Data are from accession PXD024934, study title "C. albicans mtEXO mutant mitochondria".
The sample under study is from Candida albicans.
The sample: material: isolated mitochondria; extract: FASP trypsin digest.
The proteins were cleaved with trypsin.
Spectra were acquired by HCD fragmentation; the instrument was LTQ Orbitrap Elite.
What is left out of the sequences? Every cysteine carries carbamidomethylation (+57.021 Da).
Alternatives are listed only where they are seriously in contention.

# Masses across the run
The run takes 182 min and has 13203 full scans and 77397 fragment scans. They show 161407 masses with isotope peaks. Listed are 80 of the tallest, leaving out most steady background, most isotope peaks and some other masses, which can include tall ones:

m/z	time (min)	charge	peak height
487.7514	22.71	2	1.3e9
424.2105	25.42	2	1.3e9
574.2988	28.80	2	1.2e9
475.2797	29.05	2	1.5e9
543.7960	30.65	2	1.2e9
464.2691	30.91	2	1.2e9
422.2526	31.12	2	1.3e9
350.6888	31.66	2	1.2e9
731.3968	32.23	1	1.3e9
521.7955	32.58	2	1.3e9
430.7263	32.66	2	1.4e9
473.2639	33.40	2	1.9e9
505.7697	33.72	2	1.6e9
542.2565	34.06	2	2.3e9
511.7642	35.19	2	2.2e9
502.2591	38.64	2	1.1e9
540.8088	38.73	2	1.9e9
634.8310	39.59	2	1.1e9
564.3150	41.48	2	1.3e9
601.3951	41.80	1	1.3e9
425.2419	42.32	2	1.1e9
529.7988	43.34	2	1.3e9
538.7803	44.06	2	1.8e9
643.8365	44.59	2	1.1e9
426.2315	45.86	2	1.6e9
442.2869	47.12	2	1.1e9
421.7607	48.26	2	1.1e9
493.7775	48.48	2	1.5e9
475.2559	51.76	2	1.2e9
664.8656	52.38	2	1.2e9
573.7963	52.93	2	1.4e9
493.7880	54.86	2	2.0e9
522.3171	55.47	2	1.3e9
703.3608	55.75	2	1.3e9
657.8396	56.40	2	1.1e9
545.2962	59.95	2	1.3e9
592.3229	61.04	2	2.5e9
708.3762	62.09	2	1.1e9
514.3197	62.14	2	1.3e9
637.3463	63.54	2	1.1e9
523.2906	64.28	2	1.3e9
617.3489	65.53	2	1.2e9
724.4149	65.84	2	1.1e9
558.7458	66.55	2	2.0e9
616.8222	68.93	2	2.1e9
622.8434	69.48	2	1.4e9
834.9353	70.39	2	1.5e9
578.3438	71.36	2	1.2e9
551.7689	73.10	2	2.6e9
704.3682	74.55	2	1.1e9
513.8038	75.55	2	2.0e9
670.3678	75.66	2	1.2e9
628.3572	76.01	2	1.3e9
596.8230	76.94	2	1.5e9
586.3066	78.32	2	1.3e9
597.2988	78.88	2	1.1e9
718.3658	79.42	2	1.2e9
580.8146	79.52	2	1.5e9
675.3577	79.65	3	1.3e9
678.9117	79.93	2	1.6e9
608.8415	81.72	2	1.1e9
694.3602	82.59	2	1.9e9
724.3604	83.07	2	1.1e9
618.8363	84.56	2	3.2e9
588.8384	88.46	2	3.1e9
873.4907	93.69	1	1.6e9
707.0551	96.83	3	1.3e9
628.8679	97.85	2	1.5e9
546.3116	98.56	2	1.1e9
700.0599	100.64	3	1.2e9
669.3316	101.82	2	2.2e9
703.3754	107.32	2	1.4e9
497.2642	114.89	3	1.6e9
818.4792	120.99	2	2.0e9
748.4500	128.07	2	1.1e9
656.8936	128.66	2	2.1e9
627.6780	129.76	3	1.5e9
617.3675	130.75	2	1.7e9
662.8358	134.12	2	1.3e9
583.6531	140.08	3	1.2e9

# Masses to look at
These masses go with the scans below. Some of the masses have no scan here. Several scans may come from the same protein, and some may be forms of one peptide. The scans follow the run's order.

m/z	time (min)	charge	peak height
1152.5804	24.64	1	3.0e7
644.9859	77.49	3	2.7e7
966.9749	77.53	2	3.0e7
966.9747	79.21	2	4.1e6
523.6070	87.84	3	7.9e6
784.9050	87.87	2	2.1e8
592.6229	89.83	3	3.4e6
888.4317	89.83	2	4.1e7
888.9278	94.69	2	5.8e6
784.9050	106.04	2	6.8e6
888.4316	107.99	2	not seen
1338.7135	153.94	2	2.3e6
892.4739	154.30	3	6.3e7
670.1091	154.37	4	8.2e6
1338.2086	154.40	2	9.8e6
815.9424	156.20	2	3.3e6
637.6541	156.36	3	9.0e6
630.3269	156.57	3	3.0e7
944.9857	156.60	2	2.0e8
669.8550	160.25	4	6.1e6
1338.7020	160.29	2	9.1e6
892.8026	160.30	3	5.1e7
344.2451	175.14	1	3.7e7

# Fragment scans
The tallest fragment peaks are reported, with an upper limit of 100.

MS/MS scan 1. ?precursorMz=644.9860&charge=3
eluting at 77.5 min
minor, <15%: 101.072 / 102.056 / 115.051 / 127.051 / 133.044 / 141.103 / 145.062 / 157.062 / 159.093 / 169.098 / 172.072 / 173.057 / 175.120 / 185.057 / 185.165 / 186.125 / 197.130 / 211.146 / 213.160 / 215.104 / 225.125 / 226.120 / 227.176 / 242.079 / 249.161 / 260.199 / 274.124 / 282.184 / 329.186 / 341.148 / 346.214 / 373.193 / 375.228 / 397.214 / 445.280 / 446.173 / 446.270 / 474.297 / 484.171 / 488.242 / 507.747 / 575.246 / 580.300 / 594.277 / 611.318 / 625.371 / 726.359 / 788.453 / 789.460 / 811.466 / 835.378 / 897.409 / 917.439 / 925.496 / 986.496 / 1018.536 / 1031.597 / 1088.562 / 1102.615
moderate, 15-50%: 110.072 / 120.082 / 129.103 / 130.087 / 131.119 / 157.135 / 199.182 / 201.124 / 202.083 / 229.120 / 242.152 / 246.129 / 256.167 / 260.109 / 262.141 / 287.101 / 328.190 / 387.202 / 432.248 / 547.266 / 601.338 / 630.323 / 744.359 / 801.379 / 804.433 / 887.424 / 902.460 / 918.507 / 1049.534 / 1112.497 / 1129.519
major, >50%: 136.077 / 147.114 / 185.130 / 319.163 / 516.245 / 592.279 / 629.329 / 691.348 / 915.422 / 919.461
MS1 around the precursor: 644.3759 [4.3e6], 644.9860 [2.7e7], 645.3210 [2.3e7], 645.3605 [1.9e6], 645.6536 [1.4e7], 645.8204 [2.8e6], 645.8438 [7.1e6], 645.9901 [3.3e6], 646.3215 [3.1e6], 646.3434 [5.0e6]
Top hit: RTEELN[Deamidated]GNVDIVCIGDK (99%)
Annotated peaks: y1 (147.114); y2 (262.141); y3 (319.163); y4 (432.248); y5 (592.279); y6 (691.348); y7 (804.433); y8 (919.461); y9 (1018.536); b3 (387.202); b4 (516.245); b5 (629.329); b6 (744.359); b7 (801.379); b8 (915.422); b9²⁺ (507.747); b10 (1129.519); y1-H2O (129.103); y1-NH3 (130.087); b5-H2O (611.318); b8-H2O (897.409); b10-NH3 (1112.497); a5 (601.338); a8 (887.424); internal-N[Deamidated]G-CO (145.062); internal-GN (172.072); internal-N[Deamidated]G (173.057); internal-IV-CO (185.165); internal-LN[Deamidated]-CO (201.124); internal-IV (213.160); internal-VD (215.104); internal-LN[Deamidated] (229.120); internal-CI-CO (246.129); internal-VC (260.109); internal-CI (274.124); internal-N[Deamidated]GN (287.101); internal-VDI (328.190); internal-IVC (373.193); internal-CIGD (446.173); imm E (102.056); imm C(cam) (133.044)

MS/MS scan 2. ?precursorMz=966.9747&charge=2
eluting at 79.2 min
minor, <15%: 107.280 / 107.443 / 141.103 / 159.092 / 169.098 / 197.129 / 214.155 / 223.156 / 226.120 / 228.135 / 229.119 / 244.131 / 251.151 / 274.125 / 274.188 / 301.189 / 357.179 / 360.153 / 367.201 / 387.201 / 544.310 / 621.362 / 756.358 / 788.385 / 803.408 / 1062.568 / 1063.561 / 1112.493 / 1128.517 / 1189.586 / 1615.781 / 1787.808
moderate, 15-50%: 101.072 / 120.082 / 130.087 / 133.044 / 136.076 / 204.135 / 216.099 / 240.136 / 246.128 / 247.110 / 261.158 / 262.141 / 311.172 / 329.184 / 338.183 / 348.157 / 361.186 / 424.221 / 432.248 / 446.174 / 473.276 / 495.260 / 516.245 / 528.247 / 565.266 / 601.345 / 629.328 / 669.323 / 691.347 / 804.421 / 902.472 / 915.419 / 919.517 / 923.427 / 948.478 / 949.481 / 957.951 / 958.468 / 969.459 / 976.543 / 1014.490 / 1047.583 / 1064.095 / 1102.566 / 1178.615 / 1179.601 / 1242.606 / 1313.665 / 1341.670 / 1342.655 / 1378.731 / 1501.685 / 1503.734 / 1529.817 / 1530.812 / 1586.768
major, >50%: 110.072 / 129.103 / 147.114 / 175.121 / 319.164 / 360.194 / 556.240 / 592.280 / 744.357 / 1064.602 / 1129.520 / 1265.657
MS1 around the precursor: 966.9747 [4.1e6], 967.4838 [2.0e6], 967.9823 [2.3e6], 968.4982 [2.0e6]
Same neutral mass as scan 1, in a different charge state, but 2 min later. Recurring here: scan 1's b8, b10, y1, y2, y3, y4, y5 and y6.
Top hit: RTEELN[Deamidated]GNVDIVCIGDK (99%)
Annotated peaks: y1 (147.114); y2 (262.141); y3 (319.164); y4 (432.248); y5 (592.280); y6 (691.347); y11 (1189.586); b3 (387.201); b4 (516.245); b5 (629.328); b6 (744.357); b8 (915.419); b9 (1014.490); b10 (1129.520); b10²⁺ (565.266); b11 (1242.606); b12 (1341.670); y1-H2O (129.103); y1-NH3 (130.087); y2-H2O (244.131); b10-NH3 (1112.493); p-NH3²⁺ (958.468); internal-CIGD (446.174); imm C(cam) (133.044)

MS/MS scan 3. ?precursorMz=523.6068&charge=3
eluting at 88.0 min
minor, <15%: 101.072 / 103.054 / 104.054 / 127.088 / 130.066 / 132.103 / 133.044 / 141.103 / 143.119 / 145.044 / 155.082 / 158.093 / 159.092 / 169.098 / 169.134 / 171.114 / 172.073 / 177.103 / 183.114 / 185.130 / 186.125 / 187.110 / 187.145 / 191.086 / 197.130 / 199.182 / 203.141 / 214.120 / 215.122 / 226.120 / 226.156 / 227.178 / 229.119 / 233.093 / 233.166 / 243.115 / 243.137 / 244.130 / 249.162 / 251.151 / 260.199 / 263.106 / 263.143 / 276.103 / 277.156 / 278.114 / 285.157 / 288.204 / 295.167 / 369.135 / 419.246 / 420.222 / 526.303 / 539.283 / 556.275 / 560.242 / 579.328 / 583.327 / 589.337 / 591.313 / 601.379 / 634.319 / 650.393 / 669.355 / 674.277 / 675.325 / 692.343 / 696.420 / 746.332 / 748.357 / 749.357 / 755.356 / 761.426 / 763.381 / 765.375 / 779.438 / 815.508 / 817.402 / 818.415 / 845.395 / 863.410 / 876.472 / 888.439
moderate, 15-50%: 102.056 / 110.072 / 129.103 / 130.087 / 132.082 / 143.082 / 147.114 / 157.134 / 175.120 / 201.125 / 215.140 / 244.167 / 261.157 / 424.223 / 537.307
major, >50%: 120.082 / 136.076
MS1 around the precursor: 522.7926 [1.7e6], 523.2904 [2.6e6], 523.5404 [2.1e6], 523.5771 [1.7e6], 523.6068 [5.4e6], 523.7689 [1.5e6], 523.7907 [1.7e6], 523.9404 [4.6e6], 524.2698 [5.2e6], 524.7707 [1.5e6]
Top hit: LGNYENVEILYNK (99%)
Annotated peaks: y1 (147.114); y2 (261.157); y3 (424.223); y4 (537.307); y5 (650.393); y6 (779.438); b2 (171.114); b3 (285.157); y1-H2O (129.103); y1-NH3 (130.087); y2-NH3 (244.130); y6-H2O (761.426); y10-NH3²⁺ (634.319); b5-NH3 (560.242); b6-NH3 (674.277); a2 (143.119); imm E (102.056); imm Y (136.076)

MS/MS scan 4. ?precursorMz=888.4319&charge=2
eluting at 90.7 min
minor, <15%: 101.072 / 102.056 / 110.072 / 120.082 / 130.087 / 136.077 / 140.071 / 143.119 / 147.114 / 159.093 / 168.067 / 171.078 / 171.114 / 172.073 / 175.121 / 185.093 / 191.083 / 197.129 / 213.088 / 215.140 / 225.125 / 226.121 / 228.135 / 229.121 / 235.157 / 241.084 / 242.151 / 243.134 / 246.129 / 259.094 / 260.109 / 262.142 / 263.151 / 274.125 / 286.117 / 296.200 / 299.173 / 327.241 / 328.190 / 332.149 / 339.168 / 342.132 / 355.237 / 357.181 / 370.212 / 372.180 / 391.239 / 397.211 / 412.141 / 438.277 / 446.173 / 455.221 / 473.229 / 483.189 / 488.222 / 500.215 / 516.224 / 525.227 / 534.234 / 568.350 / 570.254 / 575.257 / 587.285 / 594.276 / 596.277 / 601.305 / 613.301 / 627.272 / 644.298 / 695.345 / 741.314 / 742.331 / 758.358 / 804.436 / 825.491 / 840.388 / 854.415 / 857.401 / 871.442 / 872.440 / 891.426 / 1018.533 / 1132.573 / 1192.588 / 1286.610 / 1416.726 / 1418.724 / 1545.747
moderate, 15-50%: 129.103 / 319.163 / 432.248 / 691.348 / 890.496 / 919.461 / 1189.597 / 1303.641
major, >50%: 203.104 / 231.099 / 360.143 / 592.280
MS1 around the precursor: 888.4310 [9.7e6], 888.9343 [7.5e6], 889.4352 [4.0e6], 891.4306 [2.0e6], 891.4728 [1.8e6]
Relative to scan 2, the neutral mass is about 157.09 Da lighter. Recurring here: scan 2's y1, y2, y3, y4, y5, y6 and y11. Moved by the same mass: that scan's b9 to 857.401 (b8 here).
Top hit: TEELNGNVDIVCIGDK (99%)
Annotated peaks: y1 (147.114); y2 (262.142); y3 (319.163); y4 (432.248); y5 (592.280); y6 (691.348); y7 (804.436); y8 (919.461); y9 (1018.533); y10 (1132.573); y11 (1189.597); y12 (1303.641); y13 (1416.726); b2 (231.099); b3 (360.143); b4 (473.229); b6 (644.298); b8 (857.401); y1-H2O (129.103); y1-NH3 (130.087); y5-NH3 (575.257); y12-NH3 (1286.610); b2-H2O (213.088); b3-H2O (342.132); b4-H2O (455.221); b6-NH3 (627.272); b7-NH3 (741.314); a2 (203.104); a3 (332.149); internal-IG-CO (143.119); internal-IG (171.114); internal-NG (172.073); internal-EL-CO (215.140); internal-EL-H2O (225.125); internal-LN (228.135); internal-DI (229.121); internal-EE-H2O (241.084); internal-EL (243.134); internal-CI-CO (246.129); internal-EE (259.094); internal-VC (260.109); internal-CI (274.125); internal-NGN (286.117); internal-VDI (328.190); internal-ELN-H2O (339.168); internal-ELN (357.181); internal-EEL (372.180); internal-CIGD (446.173); internal-DIVC (488.222); imm E (102.056)

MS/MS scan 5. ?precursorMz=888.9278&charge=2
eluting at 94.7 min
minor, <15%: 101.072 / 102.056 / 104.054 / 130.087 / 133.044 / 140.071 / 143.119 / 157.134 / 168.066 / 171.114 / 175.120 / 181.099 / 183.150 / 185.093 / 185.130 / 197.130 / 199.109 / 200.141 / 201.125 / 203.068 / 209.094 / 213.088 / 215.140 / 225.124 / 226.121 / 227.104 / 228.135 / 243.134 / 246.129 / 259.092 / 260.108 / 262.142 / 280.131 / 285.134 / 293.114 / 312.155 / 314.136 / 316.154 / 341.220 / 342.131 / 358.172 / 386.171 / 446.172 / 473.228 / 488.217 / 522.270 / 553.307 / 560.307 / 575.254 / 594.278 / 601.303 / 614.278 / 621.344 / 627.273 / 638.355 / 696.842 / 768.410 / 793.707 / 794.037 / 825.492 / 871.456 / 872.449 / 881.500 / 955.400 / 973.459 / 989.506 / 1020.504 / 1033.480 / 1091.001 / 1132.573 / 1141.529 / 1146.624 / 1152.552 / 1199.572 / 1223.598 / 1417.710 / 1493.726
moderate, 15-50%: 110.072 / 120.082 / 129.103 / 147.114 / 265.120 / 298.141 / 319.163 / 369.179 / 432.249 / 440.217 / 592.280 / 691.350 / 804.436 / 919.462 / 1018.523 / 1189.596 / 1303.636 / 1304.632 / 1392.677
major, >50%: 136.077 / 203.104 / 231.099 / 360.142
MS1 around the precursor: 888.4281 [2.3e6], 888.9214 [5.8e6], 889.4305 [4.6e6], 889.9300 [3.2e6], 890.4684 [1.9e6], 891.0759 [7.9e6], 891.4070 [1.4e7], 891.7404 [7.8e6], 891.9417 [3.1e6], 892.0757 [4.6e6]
Relative to scan 4, the neutral mass is about 0.99 Da heavier. Recurring here: scan 4's y4, y5, y6, y7, y8, y9, y10 and y11. Shifted by that mass: that scan's y12 to 1304.632, y13 to 1417.710.
Top hit: TEELN[Deamidated]GNVDIVCIGDK (98%)
Annotated peaks: y1 (147.114); y2 (262.142); y3 (319.163); y4 (432.249); y5 (592.280); y6 (691.350); y7 (804.436); y8 (919.462); y9 (1018.523); y10 (1132.573); y11 (1189.596); y12 (1304.632); y13 (1417.710); b2 (231.099); b3 (360.142); b4 (473.228); y1-H2O (129.103); y1-NH3 (130.087); y5-NH3 (575.254); b2-H2O (213.088); b3-H2O (342.131); b9-H2O (955.400); a2 (203.104); internal-IG-CO (143.119); internal-IG (171.114); internal-EL-CO (215.140); internal-EL-H2O (225.124); internal-EL (243.134); internal-EE (259.092); internal-VC (260.108); internal-N[Deamidated]GNV (386.171); internal-CIGD (446.172); imm E (102.056); imm C(cam) (133.044)

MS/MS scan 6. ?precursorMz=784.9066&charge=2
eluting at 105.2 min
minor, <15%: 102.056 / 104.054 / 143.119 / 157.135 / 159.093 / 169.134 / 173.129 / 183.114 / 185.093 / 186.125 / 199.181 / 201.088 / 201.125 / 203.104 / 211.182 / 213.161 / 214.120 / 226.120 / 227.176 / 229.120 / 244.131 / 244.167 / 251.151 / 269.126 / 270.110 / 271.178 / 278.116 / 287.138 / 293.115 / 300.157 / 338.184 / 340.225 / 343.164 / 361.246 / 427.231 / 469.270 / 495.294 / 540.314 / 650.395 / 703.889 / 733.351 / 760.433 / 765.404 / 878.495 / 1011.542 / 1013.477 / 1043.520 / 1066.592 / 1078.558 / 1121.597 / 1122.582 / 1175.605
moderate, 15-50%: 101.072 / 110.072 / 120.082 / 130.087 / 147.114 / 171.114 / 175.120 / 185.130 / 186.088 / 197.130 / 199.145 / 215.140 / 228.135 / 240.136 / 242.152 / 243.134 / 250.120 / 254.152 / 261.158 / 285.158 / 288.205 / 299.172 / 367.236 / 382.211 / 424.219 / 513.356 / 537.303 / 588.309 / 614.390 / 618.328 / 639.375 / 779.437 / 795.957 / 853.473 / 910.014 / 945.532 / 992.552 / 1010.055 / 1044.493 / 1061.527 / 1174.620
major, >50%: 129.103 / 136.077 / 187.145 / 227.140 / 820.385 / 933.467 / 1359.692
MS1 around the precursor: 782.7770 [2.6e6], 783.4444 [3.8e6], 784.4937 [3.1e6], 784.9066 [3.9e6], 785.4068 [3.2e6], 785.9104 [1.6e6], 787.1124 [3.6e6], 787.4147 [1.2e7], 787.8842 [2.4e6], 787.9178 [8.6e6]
Same neutral mass as scan 3, at another charge, but 17 min later. Shared peaks include scan 3's b2, b3, y1, y2, y3, y4, y5 and y6.
Top hit: LGNYENVEILYNK (99%)
Annotated peaks: y1 (147.114); y2 (261.158); y3 (424.219); y4 (537.303); y5 (650.395); y6 (779.437); y7 (878.495); y8 (992.552); y9 (1121.597); b2 (171.114); b3 (285.158); y1-H2O (129.103); y1-NH3 (130.087); y2-NH3 (244.131); a2 (143.119); imm E (102.056); imm Y (136.077)

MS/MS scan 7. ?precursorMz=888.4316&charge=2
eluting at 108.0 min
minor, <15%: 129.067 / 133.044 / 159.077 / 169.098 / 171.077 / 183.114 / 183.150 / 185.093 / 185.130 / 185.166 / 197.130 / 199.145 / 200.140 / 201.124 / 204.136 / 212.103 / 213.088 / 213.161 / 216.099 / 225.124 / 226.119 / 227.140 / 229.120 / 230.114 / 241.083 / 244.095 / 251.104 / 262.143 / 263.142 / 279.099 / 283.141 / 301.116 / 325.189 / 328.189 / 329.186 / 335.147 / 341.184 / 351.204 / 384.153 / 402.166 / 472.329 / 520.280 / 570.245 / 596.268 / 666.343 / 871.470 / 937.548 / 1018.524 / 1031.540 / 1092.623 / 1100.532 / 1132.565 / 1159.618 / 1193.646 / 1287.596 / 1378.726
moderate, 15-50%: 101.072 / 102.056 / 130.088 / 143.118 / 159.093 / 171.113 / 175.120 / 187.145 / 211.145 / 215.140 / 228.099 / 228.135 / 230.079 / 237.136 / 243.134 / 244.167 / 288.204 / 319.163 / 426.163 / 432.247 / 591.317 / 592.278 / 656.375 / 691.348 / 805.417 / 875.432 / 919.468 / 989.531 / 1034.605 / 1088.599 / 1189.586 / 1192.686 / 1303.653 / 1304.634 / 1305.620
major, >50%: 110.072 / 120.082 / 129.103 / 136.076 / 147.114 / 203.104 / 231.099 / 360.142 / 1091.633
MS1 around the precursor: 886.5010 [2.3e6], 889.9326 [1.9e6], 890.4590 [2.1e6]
Same precursor as scan 4, but 17 min later. The peaks in common include that scan's y3, y4, y5, y6, y8, y9, y10 and y11.
Top hit: TEELNGNVDIVCIGDK (99%)
Annotated peaks: y1 (147.114); y2 (262.143); y3 (319.163); y4 (432.247); y5 (592.278); y6 (691.348); y8 (919.468); y9 (1018.524); y10 (1132.565); y11 (1189.586); b2 (231.099); b3 (360.142); y1-H2O (129.103); y1-NH3 (130.088); b2-H2O (213.088); b5-NH3 (570.245); a2 (203.104); internal-VDI (328.189); imm E (102.056); imm C(cam) (133.044)

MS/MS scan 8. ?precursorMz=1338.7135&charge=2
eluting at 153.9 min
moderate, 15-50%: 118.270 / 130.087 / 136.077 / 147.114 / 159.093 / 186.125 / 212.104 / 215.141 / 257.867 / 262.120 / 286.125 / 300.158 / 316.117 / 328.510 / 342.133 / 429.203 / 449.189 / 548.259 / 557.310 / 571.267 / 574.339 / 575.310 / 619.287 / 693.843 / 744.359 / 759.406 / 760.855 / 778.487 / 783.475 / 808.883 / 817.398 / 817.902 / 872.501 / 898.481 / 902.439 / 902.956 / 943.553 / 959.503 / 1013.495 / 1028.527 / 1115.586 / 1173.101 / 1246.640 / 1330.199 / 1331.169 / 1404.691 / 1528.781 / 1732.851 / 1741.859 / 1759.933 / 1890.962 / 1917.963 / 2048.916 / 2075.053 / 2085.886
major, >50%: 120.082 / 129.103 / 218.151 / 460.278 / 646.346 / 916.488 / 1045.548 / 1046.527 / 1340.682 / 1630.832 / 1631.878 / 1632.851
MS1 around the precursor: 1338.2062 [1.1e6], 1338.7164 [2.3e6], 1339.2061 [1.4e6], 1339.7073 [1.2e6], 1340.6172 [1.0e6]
Top hit: LAFNGVGKEEPN[Deamidated]FTEVALIADEIAK (90%)
Annotated peaks: y1 (147.114); y2 (218.151); y4 (460.278); y5 (575.310); y6 (646.346); y8 (872.501); y9 (943.553); y15 (1631.878); y19 (2075.053); y22²⁺ (1173.101); y23²⁺ (1246.640); b9 (916.488); b10 (1045.548); b13 (1404.691); b15²⁺ (817.902); b17²⁺ (902.956); b18 (1917.963); b18²⁺ (959.503); y1-H2O (129.103); y1-NH3 (130.087); y14-NH3²⁺ (759.406); b9-H2O (898.481); b10-NH3 (1028.527); b13-H2O²⁺ (693.843); b14-H2O²⁺ (744.359); b15-H2O²⁺ (808.883); p-NH3²⁺ (1330.199); internal-GK (186.125); internal-FN (262.120); internal-EVA (300.158); internal-ADE (316.117); internal-EPN[Deamidated] (342.133); internal-IADE (429.203); imm F (120.082)

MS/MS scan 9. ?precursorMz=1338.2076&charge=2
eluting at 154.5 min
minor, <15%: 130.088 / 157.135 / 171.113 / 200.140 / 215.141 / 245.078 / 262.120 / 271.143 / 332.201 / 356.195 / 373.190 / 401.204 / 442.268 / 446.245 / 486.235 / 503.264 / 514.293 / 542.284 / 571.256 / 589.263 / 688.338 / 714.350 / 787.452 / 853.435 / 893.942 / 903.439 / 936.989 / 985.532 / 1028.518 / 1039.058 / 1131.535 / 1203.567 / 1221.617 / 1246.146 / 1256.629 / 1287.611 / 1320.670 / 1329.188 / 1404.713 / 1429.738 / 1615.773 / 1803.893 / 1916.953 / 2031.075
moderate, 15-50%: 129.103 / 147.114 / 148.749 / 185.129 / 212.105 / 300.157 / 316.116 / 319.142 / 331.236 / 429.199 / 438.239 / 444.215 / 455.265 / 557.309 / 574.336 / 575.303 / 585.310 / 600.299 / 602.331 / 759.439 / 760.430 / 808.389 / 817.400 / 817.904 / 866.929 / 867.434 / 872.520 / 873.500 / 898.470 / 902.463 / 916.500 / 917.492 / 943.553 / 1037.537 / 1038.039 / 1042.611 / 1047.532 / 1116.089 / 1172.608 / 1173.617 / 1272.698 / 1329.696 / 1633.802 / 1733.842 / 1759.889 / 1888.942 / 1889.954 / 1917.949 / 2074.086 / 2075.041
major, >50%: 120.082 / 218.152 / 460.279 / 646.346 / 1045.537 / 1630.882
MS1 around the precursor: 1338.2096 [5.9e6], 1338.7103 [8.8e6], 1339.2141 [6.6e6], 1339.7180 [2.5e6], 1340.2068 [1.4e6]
Relative to scan 8, this peptide measures about 1.01 Da lighter. The peaks in common include scan 8's b10, y1, y2, y4, y5, y6, y8 and y9. Shifted by that mass, divided by the ion's charge: scan 8's b15²⁺ to 817.400, b17²⁺ to 902.463, b18 to 1916.953, y15 to 1630.882, y22²⁺ to 1172.608.
Top hit: LAFNGVGKEEPNFTEVALIADEIAK (99%)
Annotated peaks: y1 (147.114); y2 (218.152); y3 (331.236); y4 (460.279); y5 (575.303); y6 (646.346); y7 (759.439); y8 (872.520); y9 (943.553); y10 (1042.611); y12 (1272.698); y15 (1630.882); y16 (1759.889); y17 (1888.942); y19 (2074.086); y19²⁺ (1037.537); y22²⁺ (1172.608); y23²⁺ (1246.146); b2 (185.129); b3 (332.201); b4 (446.245); b5 (503.264); b6 (602.331); b8 (787.452); b9 (916.500); b10 (1045.537); b12 (1256.629); b15 (1633.802); b15²⁺ (817.400); b16²⁺ (866.929); b17 (1803.893); b17²⁺ (902.463); b18 (1916.953); y1-H2O (129.103); y1-NH3 (130.088); y2-H2O (200.140); y4-H2O (442.268); b5-NH3 (486.235); b6-NH3 (585.310); b9-H2O (898.470); b10-NH3 (1028.518); b15-H2O (1615.773); b15-H2O²⁺ (808.389); b17-NH3²⁺ (893.942); a2 (157.135); a6 (574.336); p-H2O²⁺ (1329.188); p-NH3²⁺ (1329.696); internal-VA (171.113); internal-PN (212.105); internal-DE (245.078); internal-FN (262.120); internal-NGV (271.143); internal-EVA (300.157); internal-ADE (316.116); internal-FNG (319.142); internal-TEVA (401.204); internal-IADE (429.199); internal-PNFTE (589.263); internal-PNFTEV (688.338); imm F (120.082); b15²⁺ iso1 (817.904); b16²⁺ iso1 (867.434); y19²⁺ iso1 (1038.039); y17 iso1 (1889.954); b18 iso1 (1917.949)

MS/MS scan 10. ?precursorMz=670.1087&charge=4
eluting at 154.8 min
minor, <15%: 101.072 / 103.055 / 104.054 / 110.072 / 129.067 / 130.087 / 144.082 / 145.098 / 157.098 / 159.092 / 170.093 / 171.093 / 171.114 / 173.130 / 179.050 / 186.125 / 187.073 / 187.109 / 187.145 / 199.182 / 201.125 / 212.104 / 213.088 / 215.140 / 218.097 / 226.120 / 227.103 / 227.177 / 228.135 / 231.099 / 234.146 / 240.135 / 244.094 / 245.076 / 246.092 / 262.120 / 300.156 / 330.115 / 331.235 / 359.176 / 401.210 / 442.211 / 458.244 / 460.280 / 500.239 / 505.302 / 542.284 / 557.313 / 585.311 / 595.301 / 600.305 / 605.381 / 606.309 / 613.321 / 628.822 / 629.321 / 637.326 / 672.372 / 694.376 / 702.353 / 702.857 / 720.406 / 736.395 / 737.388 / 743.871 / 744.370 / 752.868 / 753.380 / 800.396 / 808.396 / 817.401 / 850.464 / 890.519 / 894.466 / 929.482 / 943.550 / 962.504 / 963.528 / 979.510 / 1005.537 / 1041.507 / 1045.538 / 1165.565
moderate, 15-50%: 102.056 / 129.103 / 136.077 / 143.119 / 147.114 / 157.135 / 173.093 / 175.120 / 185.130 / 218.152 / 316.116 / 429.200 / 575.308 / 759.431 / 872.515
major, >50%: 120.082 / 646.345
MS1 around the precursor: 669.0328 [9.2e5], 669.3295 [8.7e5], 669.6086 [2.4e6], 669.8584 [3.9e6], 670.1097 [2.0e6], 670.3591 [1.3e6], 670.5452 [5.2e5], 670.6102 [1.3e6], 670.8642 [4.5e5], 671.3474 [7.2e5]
Top hit: LAFNGVGKEEPNFTEVALIADEIAK via the M+2 peak (99%)
Annotated peaks: y1 (147.114); y2 (218.152); y3 (331.235); y4 (460.280); y5 (575.308); y6 (646.345); y7 (759.431); y8 (872.515); y9 (943.550); b2 (185.130); b10 (1045.538); b12²⁺ (628.822); b13²⁺ (702.353); b15²⁺ (817.401); y1-H2O (129.103); y1-NH3 (130.087); y2-NH3 (201.125); y6-NH3 (629.321); b6-NH3 (585.311); b14-H2O²⁺ (743.871); b14-NH3²⁺ (744.370); b15-H2O²⁺ (808.396); a2 (157.135); internal-EVA (300.156); internal-ADE (316.116); internal-PNF (359.176); internal-IADE (429.200); imm E (102.056); imm F (120.082); b13²⁺ iso1 (702.857)

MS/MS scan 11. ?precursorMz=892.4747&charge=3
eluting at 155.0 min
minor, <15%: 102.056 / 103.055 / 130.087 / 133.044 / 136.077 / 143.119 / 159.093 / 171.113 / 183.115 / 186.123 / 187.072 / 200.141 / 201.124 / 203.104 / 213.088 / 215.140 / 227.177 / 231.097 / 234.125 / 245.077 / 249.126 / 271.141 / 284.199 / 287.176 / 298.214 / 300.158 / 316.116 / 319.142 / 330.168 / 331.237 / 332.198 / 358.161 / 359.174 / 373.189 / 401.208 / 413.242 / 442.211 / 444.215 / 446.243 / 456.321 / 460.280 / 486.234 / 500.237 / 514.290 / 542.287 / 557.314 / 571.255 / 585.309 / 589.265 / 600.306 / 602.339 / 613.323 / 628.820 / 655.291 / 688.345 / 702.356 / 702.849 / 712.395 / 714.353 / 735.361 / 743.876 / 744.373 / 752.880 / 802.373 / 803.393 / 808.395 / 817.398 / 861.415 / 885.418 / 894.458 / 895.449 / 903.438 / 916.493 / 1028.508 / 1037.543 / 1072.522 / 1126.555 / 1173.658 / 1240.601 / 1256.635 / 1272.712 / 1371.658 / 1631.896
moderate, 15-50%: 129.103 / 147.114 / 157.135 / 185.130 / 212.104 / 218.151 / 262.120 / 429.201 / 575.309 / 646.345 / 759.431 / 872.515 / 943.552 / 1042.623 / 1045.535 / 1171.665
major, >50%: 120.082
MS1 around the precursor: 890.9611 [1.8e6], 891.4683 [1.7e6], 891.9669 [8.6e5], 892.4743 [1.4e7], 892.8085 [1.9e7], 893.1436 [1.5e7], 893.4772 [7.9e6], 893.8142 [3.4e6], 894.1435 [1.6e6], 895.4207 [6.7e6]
The same neutral mass as scan 9, in a different charge state. The peaks in common include that scan's y5, y6, y7, y8, y9, y10, y12 and y19²⁺.
Top hit: LAFNGVGKEEPNFTEVALIADEIAK (99%)
Annotated peaks: y1 (147.114); y2 (218.151); y3 (331.237); y4 (460.280); y5 (575.309); y6 (646.345); y7 (759.431); y8 (872.515); y9 (943.552); y10 (1042.623); y11 (1171.665); y12 (1272.712); y19²⁺ (1037.543); b2 (185.130); b3 (332.198); b4 (446.243); b6 (602.339); b9 (916.493); b10 (1045.535); b12 (1256.635); b12²⁺ (628.820); b13²⁺ (702.356); b14²⁺ (752.880); b15²⁺ (817.398); y1-H2O (129.103); y1-NH3 (130.087); y2-H2O (200.141); y2-NH3 (201.124); b5-NH3 (486.234); b6-NH3 (585.309); b10-NH3 (1028.508); b14-H2O²⁺ (743.876); b14-NH3²⁺ (744.373); b15-H2O²⁺ (808.395); a2 (157.135); internal-VA-CO (143.119); internal-VA (171.113); internal-GK (186.123); internal-AD (187.072); internal-TE-CO (203.104); internal-PN (212.104); internal-TE-H2O (213.088); internal-LI (227.177); internal-TE (231.097); internal-FN-CO (234.125); internal-DE (245.077); internal-FT (249.126); internal-FN (262.120); internal-NGV (271.141); internal-VAL (284.199); internal-ALI (298.214); internal-EVA (300.158); internal-ADE (316.116); internal-FNG (319.142); internal-TEV (330.168); internal-DEI (358.161); internal-PNF (359.174); internal-TEVA (401.208); internal-EVAL (413.242); internal-IADE (429.201); internal-GKEE (444.215); internal-PNFTE (589.265); imm E (102.056); imm F (120.082)

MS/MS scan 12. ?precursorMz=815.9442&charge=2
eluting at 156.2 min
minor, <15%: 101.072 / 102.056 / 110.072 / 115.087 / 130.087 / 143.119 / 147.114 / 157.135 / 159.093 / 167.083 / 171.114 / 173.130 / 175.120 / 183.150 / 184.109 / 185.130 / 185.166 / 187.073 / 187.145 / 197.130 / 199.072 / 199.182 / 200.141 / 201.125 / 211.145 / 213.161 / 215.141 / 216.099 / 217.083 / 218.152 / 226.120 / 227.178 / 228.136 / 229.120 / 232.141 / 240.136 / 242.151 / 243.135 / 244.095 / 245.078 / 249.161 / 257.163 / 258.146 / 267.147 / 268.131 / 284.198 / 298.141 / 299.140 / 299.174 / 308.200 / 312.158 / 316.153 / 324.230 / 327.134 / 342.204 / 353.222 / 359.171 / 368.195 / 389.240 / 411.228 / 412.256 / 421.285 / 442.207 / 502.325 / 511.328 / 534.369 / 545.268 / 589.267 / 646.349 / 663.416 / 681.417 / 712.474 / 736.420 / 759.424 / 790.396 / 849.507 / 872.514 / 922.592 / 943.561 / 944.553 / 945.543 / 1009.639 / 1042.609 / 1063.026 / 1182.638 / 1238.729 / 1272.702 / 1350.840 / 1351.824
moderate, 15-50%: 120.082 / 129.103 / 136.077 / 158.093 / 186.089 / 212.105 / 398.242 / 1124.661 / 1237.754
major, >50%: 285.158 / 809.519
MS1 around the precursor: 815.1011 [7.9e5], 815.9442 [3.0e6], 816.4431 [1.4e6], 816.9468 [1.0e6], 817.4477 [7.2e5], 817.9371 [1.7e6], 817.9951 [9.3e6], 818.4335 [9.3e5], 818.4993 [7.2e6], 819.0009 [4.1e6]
Relative to scan 9, the neutral mass is about 1044.53 Da lighter. Shared peaks include that scan's y1, y2, y6, y7, y8, y9, y10 and y12. Moved by the same mass: that scan's b12 to 212.105 (b2 here), b15 to 589.267 (b5 here).
Top hit: PNFTEVALIADEIAK (95%)
Annotated peaks: y1 (147.114); y2 (218.152); y6 (646.349); y7 (759.424); y8 (872.514); y9 (943.561); y10 (1042.609); y12 (1272.702); b2 (212.105); b3 (359.171); b5 (589.267); y1-H2O (129.103); y1-NH3 (130.087); y2-H2O (200.141); y2-NH3 (201.125); b4-H2O (442.207); a2 (184.109); imm E (102.056); imm F (120.082)

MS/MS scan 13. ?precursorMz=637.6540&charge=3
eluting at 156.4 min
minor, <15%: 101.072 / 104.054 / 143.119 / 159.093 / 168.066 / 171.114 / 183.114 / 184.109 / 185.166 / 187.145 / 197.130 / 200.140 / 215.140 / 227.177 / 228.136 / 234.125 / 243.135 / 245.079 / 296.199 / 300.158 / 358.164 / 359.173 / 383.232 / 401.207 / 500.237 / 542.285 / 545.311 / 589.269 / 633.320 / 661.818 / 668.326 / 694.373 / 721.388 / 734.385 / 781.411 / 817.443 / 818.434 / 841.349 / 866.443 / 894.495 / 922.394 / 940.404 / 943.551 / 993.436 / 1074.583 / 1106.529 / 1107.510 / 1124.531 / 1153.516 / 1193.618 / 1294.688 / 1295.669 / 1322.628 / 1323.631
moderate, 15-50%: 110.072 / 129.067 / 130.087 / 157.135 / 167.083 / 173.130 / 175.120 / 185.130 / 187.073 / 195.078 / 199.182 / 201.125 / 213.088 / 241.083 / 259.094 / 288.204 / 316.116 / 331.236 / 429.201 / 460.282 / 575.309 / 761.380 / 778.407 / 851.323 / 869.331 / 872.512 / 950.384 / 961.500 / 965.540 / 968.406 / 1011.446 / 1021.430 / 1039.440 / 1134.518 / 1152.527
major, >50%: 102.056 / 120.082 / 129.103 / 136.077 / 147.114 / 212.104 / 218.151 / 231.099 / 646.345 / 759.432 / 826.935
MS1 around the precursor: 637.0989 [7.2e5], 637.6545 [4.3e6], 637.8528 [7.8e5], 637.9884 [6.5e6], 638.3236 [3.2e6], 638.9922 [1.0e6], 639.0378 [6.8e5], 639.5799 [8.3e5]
Compared with scan 12, this peptide measures about 280.07 Da heavier. Shared peaks include scan 12's y1, y2, y6, y7, y8 and y9. Moved by the same mass: scan 12's b5 to 869.331 (b7 here).
Top hit: EEPNFTEVALIADEIAK with a sodium ion in place of a proton (+21.982 Da); the site is not settled (90%)
Annotated peaks: y1 (147.114); y2 (218.151); y3 (331.236); y4 (460.282); y5 (575.309); y6 (646.345); y7 (759.432); y8 (872.512); y9 (943.551); y12 (1294.688); y13²⁺ (721.388); y14²⁺ (778.407); y15²⁺ (826.935); b2 (259.094); b7 (869.331); b8 (968.406); b9 (1039.440); b10 (1152.527); y1-H2O (129.103); y1-NH3 (130.087); y2-H2O (200.140); y2-NH3 (201.125); b2-H2O (241.083); b7-H2O (851.323); b8-H2O (950.384); b9-H2O (1021.430); b10-H2O (1134.518); a1 (102.056); a2 (231.099); a8 (940.404); a9 (1011.446); a10 (1124.531); internal-VA-CO (143.119); internal-AL-CO (157.135); internal-VA (171.114); internal-PN-CO (184.109); internal-AL (185.130); internal-AD (187.073); internal-LI-CO (199.182); internal-PN (212.104); internal-EI-CO (215.140); internal-LI (227.177); internal-EI (243.135); internal-DE (245.079); internal-IAD (300.158); internal-ADE (316.116); internal-DEI (358.164); internal-PNF (359.173); internal-IADE (429.201); imm F (120.082)

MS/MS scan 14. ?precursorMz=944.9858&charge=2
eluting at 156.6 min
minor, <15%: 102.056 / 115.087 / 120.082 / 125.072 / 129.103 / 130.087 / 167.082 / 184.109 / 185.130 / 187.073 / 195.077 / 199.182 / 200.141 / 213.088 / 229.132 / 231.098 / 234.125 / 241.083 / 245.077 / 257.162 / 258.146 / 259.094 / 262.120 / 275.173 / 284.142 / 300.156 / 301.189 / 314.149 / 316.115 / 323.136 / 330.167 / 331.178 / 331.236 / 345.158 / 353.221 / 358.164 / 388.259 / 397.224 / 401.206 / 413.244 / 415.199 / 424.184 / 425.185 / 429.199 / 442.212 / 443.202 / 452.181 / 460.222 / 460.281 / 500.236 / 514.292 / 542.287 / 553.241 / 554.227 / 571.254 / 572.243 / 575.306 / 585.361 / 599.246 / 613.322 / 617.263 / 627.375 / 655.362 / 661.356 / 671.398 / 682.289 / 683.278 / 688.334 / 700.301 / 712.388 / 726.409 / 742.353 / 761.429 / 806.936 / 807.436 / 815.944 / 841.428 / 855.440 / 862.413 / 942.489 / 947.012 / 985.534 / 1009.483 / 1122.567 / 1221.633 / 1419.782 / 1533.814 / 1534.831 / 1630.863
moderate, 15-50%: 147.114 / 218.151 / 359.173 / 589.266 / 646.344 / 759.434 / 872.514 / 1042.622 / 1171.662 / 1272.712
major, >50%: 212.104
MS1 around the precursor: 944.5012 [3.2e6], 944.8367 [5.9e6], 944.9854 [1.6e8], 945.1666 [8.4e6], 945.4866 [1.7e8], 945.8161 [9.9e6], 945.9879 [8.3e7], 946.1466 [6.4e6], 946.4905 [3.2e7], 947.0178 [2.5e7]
Against scan 13, this peptide measures about 21.98 Da lighter. The peaks in common include that scan's y1, y2, y3, y4, y5, y6, y7 and y8. Moved by the same mass, divided by the ion's charge: that scan's y12 to 1272.712, y15²⁺ to 815.944.
Top hit: EEPNFTEVALIADEIAK (99%)
Annotated peaks: y1 (147.114); y2 (218.151); y3 (331.236); y4 (460.281); y5 (575.306); y6 (646.344); y7 (759.434); y8 (872.514); y10 (1042.622); y11 (1171.662); y12 (1272.712); y13 (1419.782); y14 (1533.814); y15²⁺ (815.944); b2 (259.094); b5 (617.263); y1-H2O (129.103); y1-NH3 (130.087); y2-H2O (200.141); y15-H2O²⁺ (806.936); y15-NH3²⁺ (807.436); b2-H2O (241.083); b4-H2O (452.181); b5-H2O (599.246); b6-H2O (700.301); a1 (102.056); a2 (231.098); a5 (589.266); internal-EVA (300.156); internal-ADE (316.115); internal-TEV (330.167); internal-DEI (358.164); internal-PNF (359.173); internal-TEVA (401.206); internal-EVAL (413.244); internal-IADE (429.199); internal-PNFT (460.222); internal-PNFTEV (688.334); imm F (120.082)

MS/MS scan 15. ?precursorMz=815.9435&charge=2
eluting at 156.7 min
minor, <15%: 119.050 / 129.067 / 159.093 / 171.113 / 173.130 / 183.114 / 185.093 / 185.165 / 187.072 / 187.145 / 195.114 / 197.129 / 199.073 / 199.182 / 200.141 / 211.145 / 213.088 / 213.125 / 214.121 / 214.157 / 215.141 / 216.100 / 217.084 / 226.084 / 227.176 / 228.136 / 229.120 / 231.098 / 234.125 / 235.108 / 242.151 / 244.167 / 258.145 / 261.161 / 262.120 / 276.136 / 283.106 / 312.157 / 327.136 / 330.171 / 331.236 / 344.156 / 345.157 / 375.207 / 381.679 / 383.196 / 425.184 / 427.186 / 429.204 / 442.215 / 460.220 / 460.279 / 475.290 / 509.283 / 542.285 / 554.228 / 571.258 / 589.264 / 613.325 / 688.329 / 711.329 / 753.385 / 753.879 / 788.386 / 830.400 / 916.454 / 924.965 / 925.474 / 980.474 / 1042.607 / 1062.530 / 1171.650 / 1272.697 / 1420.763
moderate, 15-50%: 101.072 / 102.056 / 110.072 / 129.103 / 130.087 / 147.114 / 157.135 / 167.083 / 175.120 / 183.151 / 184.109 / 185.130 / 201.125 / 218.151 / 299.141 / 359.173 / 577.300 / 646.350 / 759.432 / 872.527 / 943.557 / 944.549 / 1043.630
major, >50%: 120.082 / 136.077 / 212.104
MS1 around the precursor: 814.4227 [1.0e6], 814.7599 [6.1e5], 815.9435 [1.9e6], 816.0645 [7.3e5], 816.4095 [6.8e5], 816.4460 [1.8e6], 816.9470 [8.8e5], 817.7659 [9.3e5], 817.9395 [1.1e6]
Same precursor as scan 12. Recurring here: that scan's b5, y1, y2, y6, y7, y9, y10 and y12.
Top hit: PNFTEVALIADEIAK (99%)
Annotated peaks: y1 (147.114); y2 (218.151); y3 (331.236); y4 (460.279); y6 (646.350); y7 (759.432); y9 (943.557); y10 (1042.607); y11 (1171.650); y12 (1272.697); b2 (212.104); b3 (359.173); b4 (460.220); b5 (589.264); b6 (688.329); y1-H2O (129.103); y1-NH3 (130.087); y2-H2O (200.141); y2-NH3 (201.125); b4-H2O (442.215); b5-H2O (571.258); a2 (184.109); imm E (102.056); imm F (120.082)

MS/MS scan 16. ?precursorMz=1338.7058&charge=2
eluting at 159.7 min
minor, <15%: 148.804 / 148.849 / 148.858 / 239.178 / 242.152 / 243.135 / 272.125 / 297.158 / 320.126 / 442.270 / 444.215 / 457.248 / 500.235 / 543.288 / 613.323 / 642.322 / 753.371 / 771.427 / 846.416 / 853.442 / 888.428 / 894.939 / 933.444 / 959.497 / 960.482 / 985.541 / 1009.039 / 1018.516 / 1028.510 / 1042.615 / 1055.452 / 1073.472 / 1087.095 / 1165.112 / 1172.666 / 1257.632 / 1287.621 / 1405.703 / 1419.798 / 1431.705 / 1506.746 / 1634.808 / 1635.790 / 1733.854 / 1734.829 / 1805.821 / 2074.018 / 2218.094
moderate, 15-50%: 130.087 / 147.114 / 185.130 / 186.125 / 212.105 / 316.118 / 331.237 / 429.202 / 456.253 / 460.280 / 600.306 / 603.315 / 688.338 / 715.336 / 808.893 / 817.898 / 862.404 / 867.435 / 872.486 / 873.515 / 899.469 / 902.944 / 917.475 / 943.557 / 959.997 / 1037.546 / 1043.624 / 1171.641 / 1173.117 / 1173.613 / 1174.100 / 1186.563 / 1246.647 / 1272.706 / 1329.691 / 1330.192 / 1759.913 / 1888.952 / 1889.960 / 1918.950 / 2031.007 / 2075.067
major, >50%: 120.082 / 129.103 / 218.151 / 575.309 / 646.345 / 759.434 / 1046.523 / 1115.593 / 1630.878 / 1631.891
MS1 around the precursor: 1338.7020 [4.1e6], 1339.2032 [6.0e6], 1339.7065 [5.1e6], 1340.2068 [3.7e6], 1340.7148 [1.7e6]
Same precursor as scan 8, but 6 min later. A modification may sit on another residue here, which would move the fragments between the two sites. Recurring here: scan 8's y1, y2, y4, y5, y6, y9, y22²⁺ and y23²⁺.
Top hit: LAFN[Deamidated]GVGKEEPNFTEVALIADEIAK (98%)
Annotated peaks: y1 (147.114); y2 (218.151); y3 (331.237); y4 (460.280); y5 (575.309); y6 (646.345); y7 (759.434); y9 (943.557); y10 (1042.615); y11 (1171.641); y12 (1272.706); y13 (1419.798); y15 (1630.878); y16 (1759.913); y17 (1888.952); y18²⁺ (1009.039); y19²⁺ (1037.546); y20²⁺ (1087.095); y21²⁺ (1115.593); y22²⁺ (1173.117); y23²⁺ (1246.647); b2 (185.130); b6 (603.315); b9 (917.475); b10 (1046.523); b12 (1257.632); b14²⁺ (753.371); b15 (1634.808); b15²⁺ (817.898); b16 (1733.854); b16²⁺ (867.435); b17²⁺ (902.944); b18²⁺ (959.497); b19 (2031.007); y1-H2O (129.103); y1-NH3 (130.087); y4-H2O (442.270); b7-H2O (642.322); b9-H2O (899.469); b10-H2O (1028.510); b15-H2O²⁺ (808.893); p-H2O²⁺ (1329.691); p-NH3²⁺ (1330.192); internal-GK (186.125); internal-PN (212.105); internal-EI (243.135); internal-N[Deamidated]GV (272.125); internal-ADE (316.118); internal-FN[Deamidated]G (320.126); internal-IADE (429.202); internal-GKEE (444.215); internal-PNFTEV (688.338); imm F (120.082); b18²⁺ iso1 (959.997); y22²⁺ iso1 (1173.613); y15 iso1 (1631.891); y17 iso1 (1889.960)

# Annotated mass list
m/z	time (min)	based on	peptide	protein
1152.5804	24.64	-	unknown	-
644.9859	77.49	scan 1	RTEELN[Deamidated]GNVDIVCIGDK	ATP3
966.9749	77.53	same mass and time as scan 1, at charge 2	RTEELN[Deamidated]GNVDIVCIGDK	ATP3
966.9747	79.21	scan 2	RTEELN[Deamidated]GNVDIVCIGDK	ATP3
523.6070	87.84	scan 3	LGNYENVEILYNK	ATP3
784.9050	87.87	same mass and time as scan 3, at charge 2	LGNYENVEILYNK	ATP3
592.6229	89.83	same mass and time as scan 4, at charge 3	TEELNGNVDIVCIGDK	ATP3
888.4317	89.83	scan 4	TEELNGNVDIVCIGDK	ATP3
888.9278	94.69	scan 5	TEELN[Deamidated]GNVDIVCIGDK	ATP3
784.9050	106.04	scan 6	LGNYENVEILYNK	ATP3
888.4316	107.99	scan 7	TEELNGNVDIVCIGDK	ATP3
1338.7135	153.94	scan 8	LAFNGVGKEEPN[Deamidated]FTEVALIADEIAK	ATP3
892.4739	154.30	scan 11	LAFNGVGKEEPNFTEVALIADEIAK	ATP3
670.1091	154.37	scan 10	LAFNGVGKEEPNFTEVALIADEIAK via the M+2 peak	ATP3
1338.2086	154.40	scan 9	LAFNGVGKEEPNFTEVALIADEIAK	ATP3
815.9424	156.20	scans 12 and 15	PNFTEVALIADEIAK	ATP3
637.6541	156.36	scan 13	EEPNFTEVALIADEIAK, carrying a sodium ion in place of a proton (+21.982 Da) at an undetermined site	ATP3
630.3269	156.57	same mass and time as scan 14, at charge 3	EEPNFTEVALIADEIAK	ATP3
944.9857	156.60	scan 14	EEPNFTEVALIADEIAK	ATP3
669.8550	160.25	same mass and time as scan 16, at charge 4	LAFN[Deamidated]GVGKEEPNFTEVALIADEIAK	ATP3
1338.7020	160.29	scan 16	LAFN[Deamidated]GVGKEEPNFTEVALIADEIAK	ATP3
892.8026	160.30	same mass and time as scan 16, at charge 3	LAFN[Deamidated]GVGKEEPNFTEVALIADEIAK	ATP3
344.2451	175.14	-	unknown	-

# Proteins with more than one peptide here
- Scans 1, 2, 3, 4, 5, 6, 7, 8, 9, 10, 11, 12, 13, 14, 15 and 16: 6 peptides of ATP synthase subunit gamma (ATP3, A0A1D8PRY3). These scans cover residues 117-133 and 148-185 of its 294 residues.